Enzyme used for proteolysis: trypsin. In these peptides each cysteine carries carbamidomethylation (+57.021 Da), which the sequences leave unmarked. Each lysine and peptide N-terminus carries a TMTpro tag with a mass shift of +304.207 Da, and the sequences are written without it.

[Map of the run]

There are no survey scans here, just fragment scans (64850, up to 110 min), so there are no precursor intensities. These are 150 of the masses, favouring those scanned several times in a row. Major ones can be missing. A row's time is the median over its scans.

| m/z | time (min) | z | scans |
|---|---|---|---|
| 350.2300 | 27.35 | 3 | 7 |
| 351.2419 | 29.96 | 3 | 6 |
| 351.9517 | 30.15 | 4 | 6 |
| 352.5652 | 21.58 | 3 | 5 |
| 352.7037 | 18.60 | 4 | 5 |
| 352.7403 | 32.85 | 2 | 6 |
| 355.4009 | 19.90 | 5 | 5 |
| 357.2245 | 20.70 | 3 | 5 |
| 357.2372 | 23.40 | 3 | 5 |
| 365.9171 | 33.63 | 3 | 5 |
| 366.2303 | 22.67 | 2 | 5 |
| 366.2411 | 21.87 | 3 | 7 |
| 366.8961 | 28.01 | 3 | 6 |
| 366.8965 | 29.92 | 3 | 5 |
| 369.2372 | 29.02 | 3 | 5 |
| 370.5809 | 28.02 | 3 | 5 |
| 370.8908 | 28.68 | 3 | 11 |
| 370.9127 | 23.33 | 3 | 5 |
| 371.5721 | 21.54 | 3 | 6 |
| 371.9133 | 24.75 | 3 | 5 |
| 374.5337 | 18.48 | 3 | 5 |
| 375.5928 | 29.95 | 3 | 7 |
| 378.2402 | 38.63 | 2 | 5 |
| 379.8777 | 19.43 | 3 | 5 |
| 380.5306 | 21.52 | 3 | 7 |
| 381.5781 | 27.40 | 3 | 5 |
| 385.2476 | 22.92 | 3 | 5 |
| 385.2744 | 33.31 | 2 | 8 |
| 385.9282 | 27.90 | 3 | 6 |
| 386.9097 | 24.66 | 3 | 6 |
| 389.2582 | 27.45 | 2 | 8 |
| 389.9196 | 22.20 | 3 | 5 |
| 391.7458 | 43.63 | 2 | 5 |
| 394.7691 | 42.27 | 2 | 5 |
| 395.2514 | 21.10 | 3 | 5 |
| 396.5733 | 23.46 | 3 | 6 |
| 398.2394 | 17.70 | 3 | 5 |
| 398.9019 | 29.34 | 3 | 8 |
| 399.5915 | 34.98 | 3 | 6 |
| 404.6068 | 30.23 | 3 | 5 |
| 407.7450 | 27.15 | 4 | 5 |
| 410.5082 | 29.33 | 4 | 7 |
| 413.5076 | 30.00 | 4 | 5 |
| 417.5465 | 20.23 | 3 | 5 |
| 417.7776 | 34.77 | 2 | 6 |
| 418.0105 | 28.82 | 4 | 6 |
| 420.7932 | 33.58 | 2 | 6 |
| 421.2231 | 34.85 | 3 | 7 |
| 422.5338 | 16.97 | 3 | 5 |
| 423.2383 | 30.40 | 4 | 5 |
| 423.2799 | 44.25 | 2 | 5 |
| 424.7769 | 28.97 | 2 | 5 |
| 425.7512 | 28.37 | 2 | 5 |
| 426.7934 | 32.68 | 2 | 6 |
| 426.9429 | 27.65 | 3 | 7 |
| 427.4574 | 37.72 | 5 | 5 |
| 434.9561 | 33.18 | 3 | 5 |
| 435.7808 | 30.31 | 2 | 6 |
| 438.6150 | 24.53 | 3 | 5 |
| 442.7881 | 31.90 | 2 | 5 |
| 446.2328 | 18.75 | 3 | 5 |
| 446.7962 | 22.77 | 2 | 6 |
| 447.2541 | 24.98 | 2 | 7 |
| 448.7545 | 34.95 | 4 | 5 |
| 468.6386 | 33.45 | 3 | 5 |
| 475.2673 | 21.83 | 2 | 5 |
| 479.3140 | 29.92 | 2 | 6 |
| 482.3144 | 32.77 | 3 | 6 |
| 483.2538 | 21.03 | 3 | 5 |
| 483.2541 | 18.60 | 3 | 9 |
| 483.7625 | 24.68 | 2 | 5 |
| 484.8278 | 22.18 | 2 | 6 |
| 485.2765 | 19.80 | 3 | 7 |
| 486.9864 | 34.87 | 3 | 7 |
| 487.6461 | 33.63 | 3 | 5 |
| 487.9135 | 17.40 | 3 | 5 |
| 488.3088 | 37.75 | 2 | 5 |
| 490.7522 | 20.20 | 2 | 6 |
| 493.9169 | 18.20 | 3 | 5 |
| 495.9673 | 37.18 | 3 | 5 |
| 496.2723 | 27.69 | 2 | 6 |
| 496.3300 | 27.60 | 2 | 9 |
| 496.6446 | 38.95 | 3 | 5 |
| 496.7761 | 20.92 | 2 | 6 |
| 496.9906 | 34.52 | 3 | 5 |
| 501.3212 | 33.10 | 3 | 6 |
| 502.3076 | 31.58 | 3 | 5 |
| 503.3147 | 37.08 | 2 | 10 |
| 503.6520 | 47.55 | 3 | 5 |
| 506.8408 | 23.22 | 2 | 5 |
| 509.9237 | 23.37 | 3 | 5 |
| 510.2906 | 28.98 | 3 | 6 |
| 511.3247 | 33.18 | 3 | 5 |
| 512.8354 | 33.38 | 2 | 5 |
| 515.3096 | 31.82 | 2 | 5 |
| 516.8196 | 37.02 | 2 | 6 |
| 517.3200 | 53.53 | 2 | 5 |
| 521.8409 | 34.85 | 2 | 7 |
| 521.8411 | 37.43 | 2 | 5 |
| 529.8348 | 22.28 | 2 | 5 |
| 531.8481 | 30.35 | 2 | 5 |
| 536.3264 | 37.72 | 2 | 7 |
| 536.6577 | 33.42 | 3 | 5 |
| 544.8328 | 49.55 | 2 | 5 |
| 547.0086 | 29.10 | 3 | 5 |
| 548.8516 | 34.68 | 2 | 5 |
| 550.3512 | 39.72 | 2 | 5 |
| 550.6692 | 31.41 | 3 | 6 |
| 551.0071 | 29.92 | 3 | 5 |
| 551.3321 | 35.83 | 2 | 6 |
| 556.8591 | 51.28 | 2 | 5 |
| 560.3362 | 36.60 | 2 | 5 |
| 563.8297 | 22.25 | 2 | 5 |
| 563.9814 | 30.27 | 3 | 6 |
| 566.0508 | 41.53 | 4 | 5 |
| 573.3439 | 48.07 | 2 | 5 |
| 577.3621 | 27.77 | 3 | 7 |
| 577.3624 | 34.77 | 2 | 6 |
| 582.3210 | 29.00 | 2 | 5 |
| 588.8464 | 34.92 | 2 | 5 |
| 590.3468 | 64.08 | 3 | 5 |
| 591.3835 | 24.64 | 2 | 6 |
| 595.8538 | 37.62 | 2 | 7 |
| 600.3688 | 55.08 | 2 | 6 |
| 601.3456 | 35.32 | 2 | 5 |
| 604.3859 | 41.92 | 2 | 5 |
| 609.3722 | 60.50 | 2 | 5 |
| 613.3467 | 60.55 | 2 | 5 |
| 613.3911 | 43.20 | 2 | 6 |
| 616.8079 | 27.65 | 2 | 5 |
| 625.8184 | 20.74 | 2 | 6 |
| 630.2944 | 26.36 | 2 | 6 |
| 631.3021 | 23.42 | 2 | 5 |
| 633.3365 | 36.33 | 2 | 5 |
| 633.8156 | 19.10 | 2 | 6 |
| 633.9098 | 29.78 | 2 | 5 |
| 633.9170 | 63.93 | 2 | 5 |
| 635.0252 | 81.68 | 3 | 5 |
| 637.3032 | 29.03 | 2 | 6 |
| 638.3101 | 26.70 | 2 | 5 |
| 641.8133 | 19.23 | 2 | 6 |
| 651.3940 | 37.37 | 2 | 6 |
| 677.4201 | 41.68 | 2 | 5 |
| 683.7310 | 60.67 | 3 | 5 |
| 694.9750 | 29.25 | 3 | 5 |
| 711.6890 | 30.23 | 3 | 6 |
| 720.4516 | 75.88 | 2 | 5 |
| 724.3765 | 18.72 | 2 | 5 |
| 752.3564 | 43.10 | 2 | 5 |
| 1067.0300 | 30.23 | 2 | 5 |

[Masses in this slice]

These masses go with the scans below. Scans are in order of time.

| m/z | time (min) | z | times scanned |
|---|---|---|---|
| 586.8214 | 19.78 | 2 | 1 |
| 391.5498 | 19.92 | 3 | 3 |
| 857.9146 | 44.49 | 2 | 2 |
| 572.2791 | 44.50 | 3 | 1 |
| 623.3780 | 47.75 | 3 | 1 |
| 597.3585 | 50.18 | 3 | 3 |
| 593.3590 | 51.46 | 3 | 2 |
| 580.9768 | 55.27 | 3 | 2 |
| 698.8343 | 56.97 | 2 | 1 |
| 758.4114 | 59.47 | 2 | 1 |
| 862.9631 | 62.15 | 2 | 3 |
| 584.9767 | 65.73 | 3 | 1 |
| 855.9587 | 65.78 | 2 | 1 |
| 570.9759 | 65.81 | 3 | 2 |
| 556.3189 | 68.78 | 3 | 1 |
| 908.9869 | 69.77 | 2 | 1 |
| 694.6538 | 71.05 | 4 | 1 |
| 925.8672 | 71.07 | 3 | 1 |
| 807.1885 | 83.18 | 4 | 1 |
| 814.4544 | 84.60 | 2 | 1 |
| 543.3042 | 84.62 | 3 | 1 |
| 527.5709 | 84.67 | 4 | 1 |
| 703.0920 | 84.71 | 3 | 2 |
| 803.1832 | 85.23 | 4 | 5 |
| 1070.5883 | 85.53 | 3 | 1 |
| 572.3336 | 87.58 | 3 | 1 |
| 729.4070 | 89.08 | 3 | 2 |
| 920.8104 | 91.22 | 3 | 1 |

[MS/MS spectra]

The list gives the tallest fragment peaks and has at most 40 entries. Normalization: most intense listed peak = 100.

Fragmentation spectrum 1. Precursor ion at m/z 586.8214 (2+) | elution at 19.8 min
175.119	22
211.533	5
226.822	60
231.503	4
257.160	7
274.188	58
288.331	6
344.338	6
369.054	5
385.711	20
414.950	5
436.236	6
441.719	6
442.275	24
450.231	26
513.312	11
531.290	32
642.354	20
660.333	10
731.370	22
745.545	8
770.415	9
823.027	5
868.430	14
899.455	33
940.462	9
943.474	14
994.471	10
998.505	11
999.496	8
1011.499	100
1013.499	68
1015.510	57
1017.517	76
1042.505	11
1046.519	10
What each peak is: y1 +R 175.119 | y2 +V 274.188 | y4 +QE 531.290 | y5 +E 660.333 | y6 +A 731.370 | b1 +H 442.275 | b2 +A 513.312 | b3 +E 642.354 | b4 +Q 770.415 | b4 2+ 385.711 | b5 +E 899.455 | b5 2+ 450.231 | y2-NH3 257.160 | b5-NH3 2+ 441.719
Rank 1: HAEQEVR, probability 0.99

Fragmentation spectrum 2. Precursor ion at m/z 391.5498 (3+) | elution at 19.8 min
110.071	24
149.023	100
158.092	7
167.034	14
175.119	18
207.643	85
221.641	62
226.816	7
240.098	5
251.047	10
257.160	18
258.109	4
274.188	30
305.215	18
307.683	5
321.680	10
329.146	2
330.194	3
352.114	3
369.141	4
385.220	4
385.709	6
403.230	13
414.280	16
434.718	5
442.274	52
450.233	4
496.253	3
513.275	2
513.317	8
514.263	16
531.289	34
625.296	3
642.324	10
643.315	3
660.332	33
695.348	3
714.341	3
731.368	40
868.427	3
The same neutral mass as scan 1, at another charge and at about the same time. Recurring here: that scan's b2, b4 2+, b5 2+, y1, y2, y4, y5 and y6.
What each peak is: y1 +R 175.119 | y2 +V 274.188 | y3 +E 403.230 | y4 +Q 531.289 | y5 +E 660.332 | y6 +A 731.368 | b1 +H 442.274 | b1 2+ 221.641 | b2 +A 513.317 | b2 2+ 257.160 | b3 2+ +E 321.680 | b4 2+ +Q 385.709 | b5 2+ +E 450.233 | y1-NH3 158.092 | y3-H2O 385.220 | y4-H2O 513.275 | y4-NH3 514.263 | y5-H2O 642.324 | y6-NH3 714.341 | a1 414.280 | int EQ-H2O 240.098 | int EQ 258.109 | int AEQ 329.146 | imm(H) 110.071 | whole tag 305.215
Rank 1: HAEQEVR, probability 0.99

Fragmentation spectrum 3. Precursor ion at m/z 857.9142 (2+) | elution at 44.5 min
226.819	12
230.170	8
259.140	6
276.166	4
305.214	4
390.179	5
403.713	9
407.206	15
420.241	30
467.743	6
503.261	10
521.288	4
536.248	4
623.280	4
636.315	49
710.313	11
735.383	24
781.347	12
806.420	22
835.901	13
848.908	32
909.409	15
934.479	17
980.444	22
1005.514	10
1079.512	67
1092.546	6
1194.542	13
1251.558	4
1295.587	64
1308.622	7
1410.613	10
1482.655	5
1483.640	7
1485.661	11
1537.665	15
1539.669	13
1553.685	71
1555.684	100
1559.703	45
What each peak is: y2 +TR 276.166 | y3 +M 407.206 | y4 +E 536.248 | y5 +S 623.280 | y6 +S 710.313 | y7 +A 781.347 | y8 +Q 909.409 | y9 +A 980.444 | y10 +V 1079.512 | y11 +D 1194.542 | y12 +T 1295.587 | b1 +D 420.241 | b2 +T 521.288 | b3 +D 636.315 | b4 +V 735.383 | b5 +A 806.420 | b6 +Q 934.479 | b7 +A 1005.514 | b8 +S 1092.546 | b10 +SE 1308.622 | y2-NH3 259.140 | y3-NH3 390.179 | precursor-H2O 2+ 848.908 | whole tag 305.214
Rank 1: DTDVAQASSEMTR, probability 0.99

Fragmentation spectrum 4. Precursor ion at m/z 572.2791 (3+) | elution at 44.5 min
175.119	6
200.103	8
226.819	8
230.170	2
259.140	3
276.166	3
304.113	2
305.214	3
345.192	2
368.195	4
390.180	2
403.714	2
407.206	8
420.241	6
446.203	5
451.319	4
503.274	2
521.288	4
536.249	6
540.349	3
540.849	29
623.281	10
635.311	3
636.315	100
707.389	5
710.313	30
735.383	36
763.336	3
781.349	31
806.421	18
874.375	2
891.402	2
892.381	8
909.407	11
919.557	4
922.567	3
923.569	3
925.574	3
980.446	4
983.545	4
The same neutral mass as scan 3, in a different charge state and at about the same time. Shared peaks include scan 3's y2, y3, y4, y5, y6, y7, y8 and y9.
What each peak is: y1 +R 175.119 | y2 +T 276.166 | y3 +M 407.206 | y4 +E 536.249 | y5 +S 623.281 | y6 +S 710.313 | y7 +A 781.349 | y8 +Q 909.407 | y9 +A 980.446 | b1 +D 420.241 | b2 +T 521.288 | b3 +D 636.315 | b4 +V 735.383 | b5 +A 806.421 | y2-NH3 259.140 | y3-NH3 390.180 | y7-H2O 763.336 | y8-H2O 891.402 | y8-NH3 892.381 | y8-H2O 2+ 446.203 | b2-H2O 503.274 | a4 707.389 | int AQ 200.103 | int SSE 304.113 | whole tag 305.214
Rank 1: DTDVAQASSEMTR, probability 0.99

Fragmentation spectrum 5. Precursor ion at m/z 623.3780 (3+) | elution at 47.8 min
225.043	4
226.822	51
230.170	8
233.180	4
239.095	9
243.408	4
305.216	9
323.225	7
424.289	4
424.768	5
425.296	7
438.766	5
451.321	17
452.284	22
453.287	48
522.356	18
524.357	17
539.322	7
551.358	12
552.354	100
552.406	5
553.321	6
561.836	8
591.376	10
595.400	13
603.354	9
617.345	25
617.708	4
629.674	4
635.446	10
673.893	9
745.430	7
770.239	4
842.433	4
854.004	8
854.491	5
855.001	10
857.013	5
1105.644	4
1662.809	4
What each peak is: y1 +K 451.321 | y2 +A 522.356 | y3 +L 635.446 | b6 2+ 438.766 | b8 +TQ 1105.644 | b8 2+ 553.321 | b9 2+ +Q 617.345 | b10 2+ +L 673.893 | b5-H2O 745.430 | precursor-NH3 3+ 617.708 | whole tag 305.216
Rank 1: RGGSTITQQLAK, probability 0.90

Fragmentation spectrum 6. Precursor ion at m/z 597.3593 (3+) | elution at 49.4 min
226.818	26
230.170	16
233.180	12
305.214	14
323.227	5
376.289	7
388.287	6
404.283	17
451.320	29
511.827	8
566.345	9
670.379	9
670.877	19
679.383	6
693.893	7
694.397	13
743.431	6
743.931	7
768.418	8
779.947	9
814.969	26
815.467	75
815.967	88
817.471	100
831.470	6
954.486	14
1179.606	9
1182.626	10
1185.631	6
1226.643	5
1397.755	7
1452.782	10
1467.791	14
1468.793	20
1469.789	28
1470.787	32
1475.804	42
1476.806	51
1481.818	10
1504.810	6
What each peak is: y1 +K 451.320 | y2 +D 566.345 | y3 +W[Oxidation] 768.418 | y5 +GE 954.486 | y6 2+ +K 693.893 | b1 +V 404.283 | b4 2+ +KGE 511.827 | b6 2+ +W[Oxidation]D 670.379 | a1 376.289 | whole tag 305.214
Rank 1: VKGEW[Oxidation]DK, probability 0.40

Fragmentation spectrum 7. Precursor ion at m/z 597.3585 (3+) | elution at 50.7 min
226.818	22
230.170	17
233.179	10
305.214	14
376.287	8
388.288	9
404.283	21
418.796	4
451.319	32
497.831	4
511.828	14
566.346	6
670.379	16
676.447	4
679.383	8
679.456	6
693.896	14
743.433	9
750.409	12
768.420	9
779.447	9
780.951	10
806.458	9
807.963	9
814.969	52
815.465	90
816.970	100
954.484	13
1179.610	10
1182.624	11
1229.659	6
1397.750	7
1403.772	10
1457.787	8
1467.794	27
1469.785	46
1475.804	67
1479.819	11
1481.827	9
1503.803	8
What each peak is: y1 +K 451.319 | y2 +D 566.346 | y3 +W[Oxidation] 768.420 | y5 +GE 954.484 | y6 2+ +K 693.896 | b1 +V 404.283 | b2 2+ +K 418.796 | b4 2+ +GE 511.828 | b6 2+ +W[Oxidation]D 670.379 | y3-H2O 750.409 | a1 376.287 | whole tag 305.214
Rank 1: VKGEW[Oxidation]DK, probability 0.90

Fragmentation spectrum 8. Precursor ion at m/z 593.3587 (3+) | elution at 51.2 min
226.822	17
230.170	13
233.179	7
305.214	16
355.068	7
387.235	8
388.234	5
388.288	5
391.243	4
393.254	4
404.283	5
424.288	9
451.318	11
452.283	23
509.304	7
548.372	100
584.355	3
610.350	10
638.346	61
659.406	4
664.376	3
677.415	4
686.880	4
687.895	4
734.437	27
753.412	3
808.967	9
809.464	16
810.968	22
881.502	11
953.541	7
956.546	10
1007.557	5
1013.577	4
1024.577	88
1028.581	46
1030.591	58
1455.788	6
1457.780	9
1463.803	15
What each peak is: no assignments
Rank 1: not identified

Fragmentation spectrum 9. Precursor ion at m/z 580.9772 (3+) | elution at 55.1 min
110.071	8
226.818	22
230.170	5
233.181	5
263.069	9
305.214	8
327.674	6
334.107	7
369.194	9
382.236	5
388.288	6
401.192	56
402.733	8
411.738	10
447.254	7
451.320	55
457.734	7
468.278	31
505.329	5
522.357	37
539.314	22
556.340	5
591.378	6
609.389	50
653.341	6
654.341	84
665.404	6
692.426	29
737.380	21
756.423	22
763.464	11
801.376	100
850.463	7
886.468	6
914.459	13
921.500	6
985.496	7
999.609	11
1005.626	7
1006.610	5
What each peak is: y1 +K 451.320 | y2 +A 522.357 | y3 +S 609.389 | y4 +M[Oxidation] 756.423 | b1 +Y 468.278 | b2 +A 539.314 | b3 +D 654.341 | b4 +M[Oxidation] 801.376 | b5 +L 914.459 | b6 +A 985.496 | y2-NH3 505.329 | y3-H2O 591.378 | y4-CH4SO 692.426 | y5-CH4SO 763.464 | b4-CH4SO 737.380 | b5-CH4SO 850.463 | b6-CH4SO 921.500 | a5 886.468 | int DM[Oxidation] 263.069 | int ADM[Oxidation] 334.107 | whole tag 305.214
Rank 1: YADM[Oxidation]LAM[Oxidation]SAK, probability 0.99

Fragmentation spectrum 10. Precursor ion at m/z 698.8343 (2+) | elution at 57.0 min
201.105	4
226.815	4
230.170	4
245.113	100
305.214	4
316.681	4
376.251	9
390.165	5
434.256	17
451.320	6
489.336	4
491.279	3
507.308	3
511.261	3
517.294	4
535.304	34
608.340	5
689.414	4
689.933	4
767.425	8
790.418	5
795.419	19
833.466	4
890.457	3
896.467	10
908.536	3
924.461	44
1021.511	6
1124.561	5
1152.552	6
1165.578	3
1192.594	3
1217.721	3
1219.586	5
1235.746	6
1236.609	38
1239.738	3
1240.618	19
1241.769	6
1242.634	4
What each peak is: y2 +PE 245.113 | b1 +E 434.256 | b2 +T 535.304 | b4 +PY 795.419 | b5 +E 924.461 | b6 +P 1021.511 | b7 +M 1152.552 | b2-H2O 517.294 | a2 507.308 | a4 767.425 | a5 896.467 | a7 1124.561 | int PYE 390.165 | whole tag 305.214
Rank 1: ETPYEPMPE, probability 0.99

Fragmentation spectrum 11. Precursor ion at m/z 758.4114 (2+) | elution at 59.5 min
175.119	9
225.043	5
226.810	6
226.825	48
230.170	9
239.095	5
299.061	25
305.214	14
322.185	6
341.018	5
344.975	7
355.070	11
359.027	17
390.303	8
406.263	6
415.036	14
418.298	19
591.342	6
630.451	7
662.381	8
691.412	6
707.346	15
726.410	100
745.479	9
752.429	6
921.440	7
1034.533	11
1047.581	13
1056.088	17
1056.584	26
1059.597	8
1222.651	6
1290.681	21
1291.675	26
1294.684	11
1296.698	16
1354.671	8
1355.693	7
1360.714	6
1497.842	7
What each peak is: y1 +R 175.119 | b1 +I 418.298 | b3 +IV 630.451 | b4 +D 745.479 | y7-CH4SO 707.346 | y9-CH4SO 921.440 | y10-CH4SO 1034.533 | a1 390.303 | precursor-CH4SO 2+ 726.410 | whole tag 305.214
Rank 1: IIVDTYGGM[Oxidation]AR, probability 0.90

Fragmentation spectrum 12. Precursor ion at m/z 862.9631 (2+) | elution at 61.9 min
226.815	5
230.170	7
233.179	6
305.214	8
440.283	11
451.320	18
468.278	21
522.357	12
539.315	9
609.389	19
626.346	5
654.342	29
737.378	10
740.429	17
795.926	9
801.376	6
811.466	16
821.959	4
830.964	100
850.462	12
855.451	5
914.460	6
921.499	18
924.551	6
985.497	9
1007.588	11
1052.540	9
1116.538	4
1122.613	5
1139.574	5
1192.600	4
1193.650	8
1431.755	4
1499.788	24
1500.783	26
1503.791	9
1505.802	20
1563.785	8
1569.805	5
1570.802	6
Relative to scan 9, this peptide measures about 16.00 Da lighter. Shared peaks include scan 9's b2, b3, b4, b5, b6, y1, y2 and y3. Shifted by that mass: that scan's y4 to 740.429.
What each peak is: y1 +K 451.320 | y2 +A 522.357 | y3 +S 609.389 | y4 +M 740.429 | y5 +A 811.466 | y6 +L 924.551 | b1 +Y 468.278 | b2 +A 539.315 | b3 +D 654.342 | b4 +M[Oxidation] 801.376 | b5 +L 914.460 | b6 +A 985.497 | b7 +M 1116.538 | y7-CH4SO 1007.588 | y8-CH4SO 1122.613 | y9-CH4SO 1193.650 | b4-CH4SO 737.378 | b5-CH4SO 850.462 | b6-CH4SO 921.499 | b7-CH4SO 1052.540 | b8-CH4SO 1139.574 | a1 440.283 | a3 626.346 | precursor-CH4SO 2+ 830.964 | whole tag 305.214
Rank 1: YADM[Oxidation]LAMSAK, probability 0.99

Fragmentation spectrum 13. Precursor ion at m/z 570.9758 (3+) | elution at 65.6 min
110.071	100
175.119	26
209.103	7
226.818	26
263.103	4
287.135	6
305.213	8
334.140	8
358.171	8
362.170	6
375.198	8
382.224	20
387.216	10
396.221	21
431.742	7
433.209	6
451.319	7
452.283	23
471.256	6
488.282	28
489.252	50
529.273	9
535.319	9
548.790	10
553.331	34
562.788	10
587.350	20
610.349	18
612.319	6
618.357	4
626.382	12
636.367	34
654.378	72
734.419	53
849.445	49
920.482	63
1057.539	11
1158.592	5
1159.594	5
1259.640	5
What each peak is: y1 +R 175.119 | y3 +AE 375.198 | y4 +L 488.282 | y5 +V 587.350 | y6 +F 734.419 | y7 +D 849.445 | y8 +A 920.482 | y9 +H 1057.539 | y9 2+ 529.273 | y10 +T 1158.592 | y11 +T 1259.640 | b1 +F 452.283 | b2 +T 553.331 | b3 +T 654.378 | b4 2+ +H 396.221 | b5 2+ +A 431.742 | b6 2+ +D 489.252 | b7 2+ +F 562.788 | b8 2+ +V 612.319 | y2-NH3 287.135 | y3-NH3 358.171 | y4-NH3 471.256 | b2-H2O 535.319 | b3-H2O 636.367 | b4-H2O 2+ 387.216 | a3 626.382 | int HA 209.103 | int DF 263.103 | int ADF 334.140 | int DFV 362.170 | int ADFV 433.209 | imm(H) 110.071 | whole tag 305.213 | y10 iso1 1159.594
Rank 1: FTTHADFVLAER, probability 0.99

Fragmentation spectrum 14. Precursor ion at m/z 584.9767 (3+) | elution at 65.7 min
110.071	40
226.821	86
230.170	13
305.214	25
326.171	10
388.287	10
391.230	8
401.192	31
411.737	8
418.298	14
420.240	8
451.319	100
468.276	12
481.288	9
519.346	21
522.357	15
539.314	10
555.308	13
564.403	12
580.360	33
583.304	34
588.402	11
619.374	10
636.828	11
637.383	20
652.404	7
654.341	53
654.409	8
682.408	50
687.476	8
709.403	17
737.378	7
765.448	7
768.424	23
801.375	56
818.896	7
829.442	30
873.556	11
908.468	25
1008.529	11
Against scan 9, this peptide measures about 12.00 Da heavier. Recurring here: scan 9's b1, b2, b3, b4, y1 and y2. Moved by the same mass: that scan's y4 to 768.424.
What each peak is: y1 +K 451.319 | y2 +A 522.357 | y3 +S[Formyl] 637.383 | y4 +M 768.424 | b1 +Y 468.276 | b2 +A 539.314 | b3 +D 654.341 | b4 +M[Oxidation] 801.375 | y3-H2O 619.374 | b4-CH4SO 737.378 | whole tag 305.214
Rank 1: YADM[Oxidation]LAMS[Formyl]AK, probability 0.90

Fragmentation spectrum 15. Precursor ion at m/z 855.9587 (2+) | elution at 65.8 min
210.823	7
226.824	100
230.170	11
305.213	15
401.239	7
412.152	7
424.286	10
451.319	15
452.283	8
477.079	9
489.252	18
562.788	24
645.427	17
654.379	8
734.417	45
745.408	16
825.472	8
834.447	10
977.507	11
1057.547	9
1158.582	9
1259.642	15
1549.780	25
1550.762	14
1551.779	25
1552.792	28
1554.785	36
Same neutral mass as scan 13, in a different charge state and at about the same time. The peaks in common include that scan's b1, b3, b6 2+, b7 2+, y6, y9, y10 and y11.
What each peak is: y6 734.417 | y9 +HAD 1057.547 | y10 +T 1158.582 | y11 +T 1259.642 | b1 +F 452.283 | b3 +TT 654.379 | b6 +HAD 977.507 | b6 2+ 489.252 | b7 2+ +F 562.788 | a1 424.286 | whole tag 305.213
Rank 1: FTTHADFVLAER, probability 0.90

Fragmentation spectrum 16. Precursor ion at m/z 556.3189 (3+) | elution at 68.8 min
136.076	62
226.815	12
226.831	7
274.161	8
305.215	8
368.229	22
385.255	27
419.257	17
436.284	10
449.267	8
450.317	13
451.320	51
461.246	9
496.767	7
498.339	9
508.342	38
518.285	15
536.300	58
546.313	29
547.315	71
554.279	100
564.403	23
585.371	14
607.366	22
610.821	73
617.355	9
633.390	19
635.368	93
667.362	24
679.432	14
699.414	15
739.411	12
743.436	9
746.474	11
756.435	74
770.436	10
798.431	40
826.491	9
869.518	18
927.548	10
What each peak is: y3 +PIR 385.255 | y4 +L 498.339 | y5 +S 585.371 | y6 +N 699.414 | y7 +G 756.435 | y8 +L 869.518 | b2 +GS 449.267 | b3 +S 536.300 | b4 +V 635.368 | b5 +Y 798.431 | y3-NH3 368.229 | y7-NH3 739.411 | b3-H2O 518.285 | b4-H2O 617.355 | a5 770.436 | imm(Y) 136.076 | whole tag 305.215
Rank 1: GSSVYLGNSLPIR, probability 0.99

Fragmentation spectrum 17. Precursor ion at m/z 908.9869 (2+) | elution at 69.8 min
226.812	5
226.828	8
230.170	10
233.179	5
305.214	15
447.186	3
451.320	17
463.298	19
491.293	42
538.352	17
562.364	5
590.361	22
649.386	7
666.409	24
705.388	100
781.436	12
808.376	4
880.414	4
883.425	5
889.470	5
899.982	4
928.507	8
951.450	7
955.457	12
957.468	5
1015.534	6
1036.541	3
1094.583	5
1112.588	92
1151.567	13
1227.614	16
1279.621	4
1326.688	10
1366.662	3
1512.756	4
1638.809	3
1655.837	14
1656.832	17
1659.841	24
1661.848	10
What each peak is: y1 +K 451.320 | y2 +S 538.352 | y3 +Q 666.409 | y4 +D 781.436 | y5 +F 928.507 | y6 +S 1015.534 | y7 +P 1112.588 | y8 +D 1227.614 | y9 +V 1326.688 | b1 +W 491.293 | b2 +V 590.361 | b3 +D 705.388 | b5 +PS 889.470 | b6 +F 1036.541 | b7 +D 1151.567 | b8 +Q 1279.621 | b9 +S 1366.662 | y3-NH3 649.386 | y7-H2O 1094.583 | a1 463.298 | a2 562.364 | precursor-H2O 2+ 899.982 | int DPSF 447.186 | whole tag 305.214
Rank 1: WVDPSFDQSK, probability 0.99

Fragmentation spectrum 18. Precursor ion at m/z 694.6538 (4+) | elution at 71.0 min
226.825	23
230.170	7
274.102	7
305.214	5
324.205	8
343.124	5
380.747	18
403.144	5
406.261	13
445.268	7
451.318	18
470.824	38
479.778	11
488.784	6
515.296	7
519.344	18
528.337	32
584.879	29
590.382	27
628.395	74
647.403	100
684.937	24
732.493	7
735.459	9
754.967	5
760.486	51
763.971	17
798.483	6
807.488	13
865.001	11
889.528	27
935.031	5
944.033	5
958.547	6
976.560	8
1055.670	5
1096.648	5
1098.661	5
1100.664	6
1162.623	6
What each peak is: y1 +K 451.318 | y3 2+ +GK 470.824 | y4 +D 1055.670 | y4 2+ 528.337 | y5 2+ +I 584.879 | y6 2+ +S 628.395 | y7 2+ +I 684.937 | y8 2+ +T 735.459 | y9 2+ +G 763.971 | y10 2+ +S 807.488 | y11 2+ +D 865.001 | y13 2+ +SA 944.033 | b1 +T 406.261 | b2 +L 519.344 | b3 +A 590.382 | b4 +G 647.403 | b5 +L 760.486 | b6 +E 889.528 | b7 +S 976.560 | b9 +AD 1162.623 | y9-H2O 2+ 754.967 | y10-H2O 2+ 798.483 | y13-H2O 2+ 935.031 | b7-H2O 958.547 | a5 732.493 | int SAD 274.102 | int ESAD 403.144 | whole tag 305.214
Rank 1: TLAGLESADSGTISIDGKK, probability 0.99

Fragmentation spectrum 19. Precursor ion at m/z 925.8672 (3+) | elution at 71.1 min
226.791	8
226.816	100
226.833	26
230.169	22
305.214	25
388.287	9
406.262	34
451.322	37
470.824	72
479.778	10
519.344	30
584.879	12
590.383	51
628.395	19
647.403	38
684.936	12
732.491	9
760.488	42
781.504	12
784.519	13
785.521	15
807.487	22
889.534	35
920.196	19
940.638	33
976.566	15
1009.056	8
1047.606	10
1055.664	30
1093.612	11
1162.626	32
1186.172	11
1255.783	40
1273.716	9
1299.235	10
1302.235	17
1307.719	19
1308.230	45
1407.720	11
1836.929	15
The same neutral mass as scan 18, at another charge and at about the same time. The peaks in common include scan 18's b9, y1, y3 2+, y4, y5 2+, y6 2+, y7 2+ and y10 2+.
What each peak is: y1 +K 451.322 | y3 +GK 940.638 | y3 2+ 470.824 | y4 +D 1055.664 | y5 2+ +I 584.879 | y6 +S 1255.783 | y6 2+ 628.395 | y7 2+ +I 684.936 | y10 2+ +SGT 807.487 | y16 2+ 1093.612 | b1 +T 406.262 | b2 +L 519.344 | b3 +A 590.383 | b4 +G 647.403 | b5 +L 760.488 | b6 +E 889.534 | b7 +S 976.566 | b8 +A 1047.606 | b9 +D 1162.626 | b12 +SGT 1407.720 | a5 732.491 | precursor-NH3 3+ 920.196 | whole tag 305.214
Rank 1: TLAGLESADSGTISIDGKK, probability 0.99

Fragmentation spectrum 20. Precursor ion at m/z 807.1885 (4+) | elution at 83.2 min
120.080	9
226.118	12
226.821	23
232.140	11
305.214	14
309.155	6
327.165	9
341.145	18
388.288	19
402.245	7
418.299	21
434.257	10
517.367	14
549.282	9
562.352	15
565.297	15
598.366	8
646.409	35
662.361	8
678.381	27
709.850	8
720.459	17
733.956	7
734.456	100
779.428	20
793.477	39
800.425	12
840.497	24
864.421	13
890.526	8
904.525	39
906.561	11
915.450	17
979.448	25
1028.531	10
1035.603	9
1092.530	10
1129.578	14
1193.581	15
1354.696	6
What each peak is: y2 +GR 232.140 | y4 +AV 402.245 | y5 +M[Oxidation] 549.282 | y6 +I 662.361 | y8 +SD 864.421 | y9 +D 979.448 | y10 +L 1092.530 | y11 +T 1193.581 | y13 2+ +PQ 709.850 | b1 +I 418.299 | b2 +V 517.367 | b3 +E 646.409 | b4 +F 793.477 | b5 +I 906.561 | b6 +E 1035.603 | b7 2+ +K 734.456 | b9 2+ +PD 840.497 | b10 2+ +Q 904.525 | y6-CH4SO 598.366 | y8-CH4SO 800.425 | y9-CH4SO 915.450 | y10-CH4SO 1028.531 | y11-CH4SO 1129.578 | y13-CH4SO 1354.696 | int QP 226.118 | int PQT-H2O 309.155 | int PQT 327.165 | int PDQ 341.145 | int EK 562.352 | imm(F) 120.080 | whole tag 305.214
Rank 1: IVEFIEKPDQPQTLDSDIM[Oxidation]AVGR, probability 0.65; or IVEFIEKPDQPQTLDSDLM[Oxidation]AVGR, probability 0.35

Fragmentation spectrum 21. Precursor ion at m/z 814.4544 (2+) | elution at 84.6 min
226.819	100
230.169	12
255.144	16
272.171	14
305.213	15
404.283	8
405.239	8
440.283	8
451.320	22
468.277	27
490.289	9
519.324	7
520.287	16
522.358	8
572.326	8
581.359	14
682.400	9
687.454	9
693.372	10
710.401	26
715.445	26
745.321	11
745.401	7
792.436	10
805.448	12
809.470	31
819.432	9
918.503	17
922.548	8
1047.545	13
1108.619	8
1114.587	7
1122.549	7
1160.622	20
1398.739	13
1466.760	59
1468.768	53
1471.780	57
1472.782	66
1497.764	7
What each peak is: y2 +PR 272.171 | y4 +FT 520.287 | y7 +IGE 819.432 | y8 +V 918.503 | y9 +E 1047.545 | y10 +I 1160.622 | b1 +Y 468.277 | b2 +I 581.359 | b3 +E 710.401 | b4 +V 809.470 | b5 +I 922.548 | b7 +GE 1108.619 | y2-NH3 255.144 | a1 440.283 | a3 682.400 | precursor-H2O 2+ 805.448 | whole tag 305.213
Rank 1: YIEVIGEFTPR, probability 0.99

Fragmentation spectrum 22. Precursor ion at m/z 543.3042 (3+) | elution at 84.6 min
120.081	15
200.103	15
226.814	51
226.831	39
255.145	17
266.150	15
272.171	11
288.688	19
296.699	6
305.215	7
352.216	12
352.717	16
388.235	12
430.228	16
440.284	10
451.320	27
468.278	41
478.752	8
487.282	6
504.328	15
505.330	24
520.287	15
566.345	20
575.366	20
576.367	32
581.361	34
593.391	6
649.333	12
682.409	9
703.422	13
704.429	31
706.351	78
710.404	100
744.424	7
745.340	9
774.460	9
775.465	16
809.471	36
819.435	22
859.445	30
Same neutral mass as scan 21, at another charge and at about the same time. The peaks in common include scan 21's b1, b2, b3, b4, y2, y4 and y7.
What each peak is: y2 +PR 272.171 | y4 +FT 520.287 | y5 +E 649.333 | y6 +G 706.351 | y7 +I 819.435 | b1 +Y 468.278 | b2 +I 581.361 | b3 +E 710.404 | b4 +V 809.471 | y2-NH3 255.145 | a1 440.284 | a3 682.409 | imm(F) 120.081 | whole tag 305.215
Rank 1: YIEVIGEFTPR, probability 0.99

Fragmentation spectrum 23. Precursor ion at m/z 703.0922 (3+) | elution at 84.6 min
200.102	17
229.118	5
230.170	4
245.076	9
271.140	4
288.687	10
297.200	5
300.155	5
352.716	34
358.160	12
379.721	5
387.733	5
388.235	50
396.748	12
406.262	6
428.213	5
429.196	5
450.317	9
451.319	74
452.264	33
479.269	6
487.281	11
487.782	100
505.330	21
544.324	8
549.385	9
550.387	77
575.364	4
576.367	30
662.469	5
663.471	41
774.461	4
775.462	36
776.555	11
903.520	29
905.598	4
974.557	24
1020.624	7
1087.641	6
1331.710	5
What each peak is: y1 +K 451.319 | y2 +V 550.387 | y3 +L 663.471 | y4 +L 776.555 | y5 +E 905.598 | y6 +D 1020.624 | b1 +T 406.262 | b2 +V 505.330 | b3 +A 576.367 | b5 +QA 775.462 | b6 +Q 903.520 | b7 +A 974.557 | b8 +L 1087.641 | b10 +DE 1331.710 | int AQ 200.102 | int LD 229.118 | int DE 245.076 | int AQA 271.140 | int ALD 300.155 | int LDE 358.160 | int QALD 428.213 | int ALDE 429.196
Rank 1: TVAQAQALDELLVK, probability 0.98

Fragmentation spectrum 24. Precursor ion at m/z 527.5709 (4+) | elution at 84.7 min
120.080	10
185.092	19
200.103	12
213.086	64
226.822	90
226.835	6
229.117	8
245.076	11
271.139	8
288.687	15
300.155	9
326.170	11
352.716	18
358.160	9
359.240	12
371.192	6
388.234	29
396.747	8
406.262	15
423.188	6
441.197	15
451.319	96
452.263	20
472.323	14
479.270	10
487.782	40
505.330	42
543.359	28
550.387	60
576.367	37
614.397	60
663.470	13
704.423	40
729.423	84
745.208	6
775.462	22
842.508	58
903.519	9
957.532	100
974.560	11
The same neutral mass as scan 23, in a different charge state and at about the same time. Recurring here: that scan's b2, b3, b5, b6, b7, y1, y2 and y3.
What each peak is: y1 +K 451.319 | y2 +V 550.387 | y3 +L 663.470 | b1 +T 406.262 | b2 +V 505.330 | b3 +A 576.367 | b4 +Q 704.423 | b5 +A 775.462 | b6 +Q 903.519 | b7 +A 974.560 | y13-H2O 2+ 842.508 | b7-NH3 957.532 | int AQ 200.103 | int LD 229.117 | int DE 245.076 | int AQA 271.139 | int ALD 300.155 | int LDE 358.160
Rank 1: TVAQAQALDELLVK, probability 0.98

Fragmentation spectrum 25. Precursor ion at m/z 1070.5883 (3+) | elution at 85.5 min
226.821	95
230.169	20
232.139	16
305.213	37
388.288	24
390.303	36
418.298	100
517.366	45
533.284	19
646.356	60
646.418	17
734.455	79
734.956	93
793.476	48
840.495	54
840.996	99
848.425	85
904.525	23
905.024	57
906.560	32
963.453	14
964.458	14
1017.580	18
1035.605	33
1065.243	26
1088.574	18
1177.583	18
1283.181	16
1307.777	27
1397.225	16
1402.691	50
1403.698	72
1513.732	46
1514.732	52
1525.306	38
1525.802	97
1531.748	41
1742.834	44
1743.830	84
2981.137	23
What each peak is: y2 +GR 232.139 | y5 +MAV 533.284 | y8 +SDI 848.425 | y9 +D 963.453 | y11 +TL 1177.583 | y13 +PQ 1402.691 | y16 +PDQ 1742.834 | b1 +I 418.298 | b2 +V 517.366 | b4 +EF 793.476 | b5 +I 906.560 | b6 +E 1035.605 | b7 2+ +K 734.455 | b9 2+ +PD 840.495 | b10 2+ +Q 904.525 | y14-NH3 1513.732 | a1 390.303 | whole tag 305.213 | b7 2+ iso1 734.956 | b9 2+ iso1 840.996 | y9 iso1 964.458 | y13 iso1 1403.698 | y14-NH3 iso1 1514.732 | y16 iso1 1743.830
Rank 1: IVEFIEKPDQPQTLDSDIMAVGR, probability 0.65; or IVEFIEKPDQPQTLDSDLMAVGR, probability 0.35

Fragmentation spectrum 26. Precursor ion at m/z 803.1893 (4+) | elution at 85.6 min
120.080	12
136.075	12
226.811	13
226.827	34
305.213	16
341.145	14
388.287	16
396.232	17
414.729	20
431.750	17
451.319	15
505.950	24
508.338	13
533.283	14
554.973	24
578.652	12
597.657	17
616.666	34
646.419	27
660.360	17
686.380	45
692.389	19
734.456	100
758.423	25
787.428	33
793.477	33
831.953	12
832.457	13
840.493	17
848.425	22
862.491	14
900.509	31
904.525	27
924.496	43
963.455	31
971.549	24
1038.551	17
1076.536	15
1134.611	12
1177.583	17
What each peak is: y5 533.283 | y8 +SDI 848.425 | y9 +D 963.455 | y10 +L 1076.536 | y11 +T 1177.583 | b4 793.477 | b7 2+ +IEK 734.456 | b9 2+ +PD 840.493 | b10 2+ +Q 904.525 | int PDQ 341.145 | imm(F) 120.080 | whole tag 305.213
Rank 1: IVEFIEKPDQPQTLDSDIMAVGR, probability 0.60; or IVEFIEKPDQPQTLDSDLMAVGR, probability 0.30

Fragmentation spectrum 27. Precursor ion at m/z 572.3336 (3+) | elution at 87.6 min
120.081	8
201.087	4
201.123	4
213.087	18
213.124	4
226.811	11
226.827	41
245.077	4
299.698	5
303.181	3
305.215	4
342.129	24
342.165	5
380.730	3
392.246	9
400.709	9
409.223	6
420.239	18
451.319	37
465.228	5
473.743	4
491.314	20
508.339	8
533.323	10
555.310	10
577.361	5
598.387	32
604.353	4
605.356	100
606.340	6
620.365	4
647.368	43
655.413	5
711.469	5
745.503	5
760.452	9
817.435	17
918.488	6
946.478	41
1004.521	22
What each peak is: y1 +K 451.319 | y2 +F 598.387 | y2 2+ 299.698 | y3 +I 711.469 | b1 +D 420.239 | b2 +L 533.323 | b3 +N 647.368 | b4 +L 760.452 | b6 +ED 1004.521 | a1 392.246 | imm(F) 120.081 | whole tag 305.215
Rank 1: DLNLEDIFK, probability 0.99

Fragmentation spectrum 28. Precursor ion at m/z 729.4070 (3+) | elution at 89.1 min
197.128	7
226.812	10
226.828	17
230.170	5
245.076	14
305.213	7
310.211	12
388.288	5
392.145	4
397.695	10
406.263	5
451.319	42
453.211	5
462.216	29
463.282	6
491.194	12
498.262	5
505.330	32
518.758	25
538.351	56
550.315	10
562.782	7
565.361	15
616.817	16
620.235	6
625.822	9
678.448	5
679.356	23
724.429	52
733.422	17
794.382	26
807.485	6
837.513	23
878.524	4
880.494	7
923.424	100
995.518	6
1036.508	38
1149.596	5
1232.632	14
What each peak is: y1 +K 451.319 | y2 +S 538.351 | y3 +W 724.429 | y4 +I 837.513 | b2 +SA 463.282 | b3 +S 550.315 | b4 +E 679.356 | b5 +D 794.382 | b6 +E 923.424 | b7 +L 1036.508 | b8 +L 1149.596 | b9-H2O 1232.632 | int ED 245.076 | whole tag 305.213
Rank 1: SASEDELLTVIWSK, probability 0.90

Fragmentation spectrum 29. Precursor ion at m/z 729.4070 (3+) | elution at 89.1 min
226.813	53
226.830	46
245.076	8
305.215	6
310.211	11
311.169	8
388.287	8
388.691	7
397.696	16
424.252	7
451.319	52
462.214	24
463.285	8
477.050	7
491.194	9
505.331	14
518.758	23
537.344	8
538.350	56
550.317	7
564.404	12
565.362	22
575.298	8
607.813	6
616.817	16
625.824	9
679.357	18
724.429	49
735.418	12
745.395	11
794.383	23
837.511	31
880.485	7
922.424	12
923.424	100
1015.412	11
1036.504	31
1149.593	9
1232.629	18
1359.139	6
The same precursor as scan 28 and at about the same time. Recurring here: that scan's b5, b6, b7, b8, y1, y2, y3 and y4.
What each peak is: y1 +K 451.319 | y2 +S 538.350 | y3 +W 724.429 | y4 +I 837.511 | b2 +SA 463.285 | b3 +S 550.317 | b4 +E 679.357 | b5 +D 794.383 | b6 +E 923.424 | b7 +L 1036.504 | b8 +L 1149.593 | b9-H2O 1232.629 | int ED 245.076 | whole tag 305.215
Rank 1: SASEDELLTVIWSK, probability 0.90

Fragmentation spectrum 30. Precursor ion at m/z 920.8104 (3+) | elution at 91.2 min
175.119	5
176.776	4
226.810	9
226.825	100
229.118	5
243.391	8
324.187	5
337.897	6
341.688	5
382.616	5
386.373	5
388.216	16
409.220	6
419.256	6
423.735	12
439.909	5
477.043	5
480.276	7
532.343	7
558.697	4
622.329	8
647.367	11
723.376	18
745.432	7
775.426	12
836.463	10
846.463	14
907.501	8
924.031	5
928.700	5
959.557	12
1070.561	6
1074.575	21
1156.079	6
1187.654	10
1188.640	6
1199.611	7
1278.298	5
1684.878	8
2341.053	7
What each peak is: y1 +R 175.119 | y3 +FS 409.220 | y6 +GGV 622.329 | y7 +T 723.376 | y8 +L 836.463 | y9 +A 907.501 | y10 +Y 1070.561 | y11 +E 1199.611 | b1 +N 419.256 | b2 +L 532.343 | b3 +D 647.367 | b4 +Q 775.426 | b5 +A 846.463 | b6 +L 959.557 | b7 +D 1074.575 | b8 +I 1187.654
Rank 1: NLDQALDIANSTEYALTGGVFSR isolated at M+1, probability 0.99

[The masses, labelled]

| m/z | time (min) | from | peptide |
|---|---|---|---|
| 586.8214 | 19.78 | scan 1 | HAEQEVR |
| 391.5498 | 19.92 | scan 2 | HAEQEVR |
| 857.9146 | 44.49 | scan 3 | DTDVAQASSEMTR |
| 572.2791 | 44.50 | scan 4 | DTDVAQASSEMTR |
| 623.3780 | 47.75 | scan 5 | RGGSTITQQLAK |
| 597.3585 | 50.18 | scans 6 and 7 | VKGEW[Oxidation]DK |
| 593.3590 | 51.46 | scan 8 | unlabelled |
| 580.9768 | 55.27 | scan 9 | YADM[Oxidation]LAM[Oxidation]SAK |
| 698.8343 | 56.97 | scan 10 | ETPYEPMPE |
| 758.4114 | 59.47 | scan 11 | IIVDTYGGM[Oxidation]AR |
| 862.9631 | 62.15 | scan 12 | YADM[Oxidation]LAMSAK |
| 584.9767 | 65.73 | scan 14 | YADM[Oxidation]LAMS[Formyl]AK |
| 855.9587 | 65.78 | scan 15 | FTTHADFVLAER |
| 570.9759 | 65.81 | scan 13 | FTTHADFVLAER |
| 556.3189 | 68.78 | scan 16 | GSSVYLGNSLPIR |
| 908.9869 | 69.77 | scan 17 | WVDPSFDQSK |
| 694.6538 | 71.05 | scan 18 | TLAGLESADSGTISIDGKK |
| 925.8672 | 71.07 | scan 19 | TLAGLESADSGTISIDGKK |
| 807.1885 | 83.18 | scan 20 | IVEFIEKPDQPQTLDSDIM[Oxidation]AVGR (I or L uncertain) |
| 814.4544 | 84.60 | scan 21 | YIEVIGEFTPR |
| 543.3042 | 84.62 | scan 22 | YIEVIGEFTPR |
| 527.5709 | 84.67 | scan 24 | TVAQAQALDELLVK |
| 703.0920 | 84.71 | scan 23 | TVAQAQALDELLVK |
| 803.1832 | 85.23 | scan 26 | IVEFIEKPDQPQTLDSDIMAVGR (I or L uncertain) |
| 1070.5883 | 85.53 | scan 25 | IVEFIEKPDQPQTLDSDIMAVGR (I or L uncertain) |
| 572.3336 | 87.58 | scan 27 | DLNLEDIFK |
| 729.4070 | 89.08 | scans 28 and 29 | SASEDELLTVIWSK |
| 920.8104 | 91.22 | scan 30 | NLDQALDIANSTEYALTGGVFSR isolated at M+1 |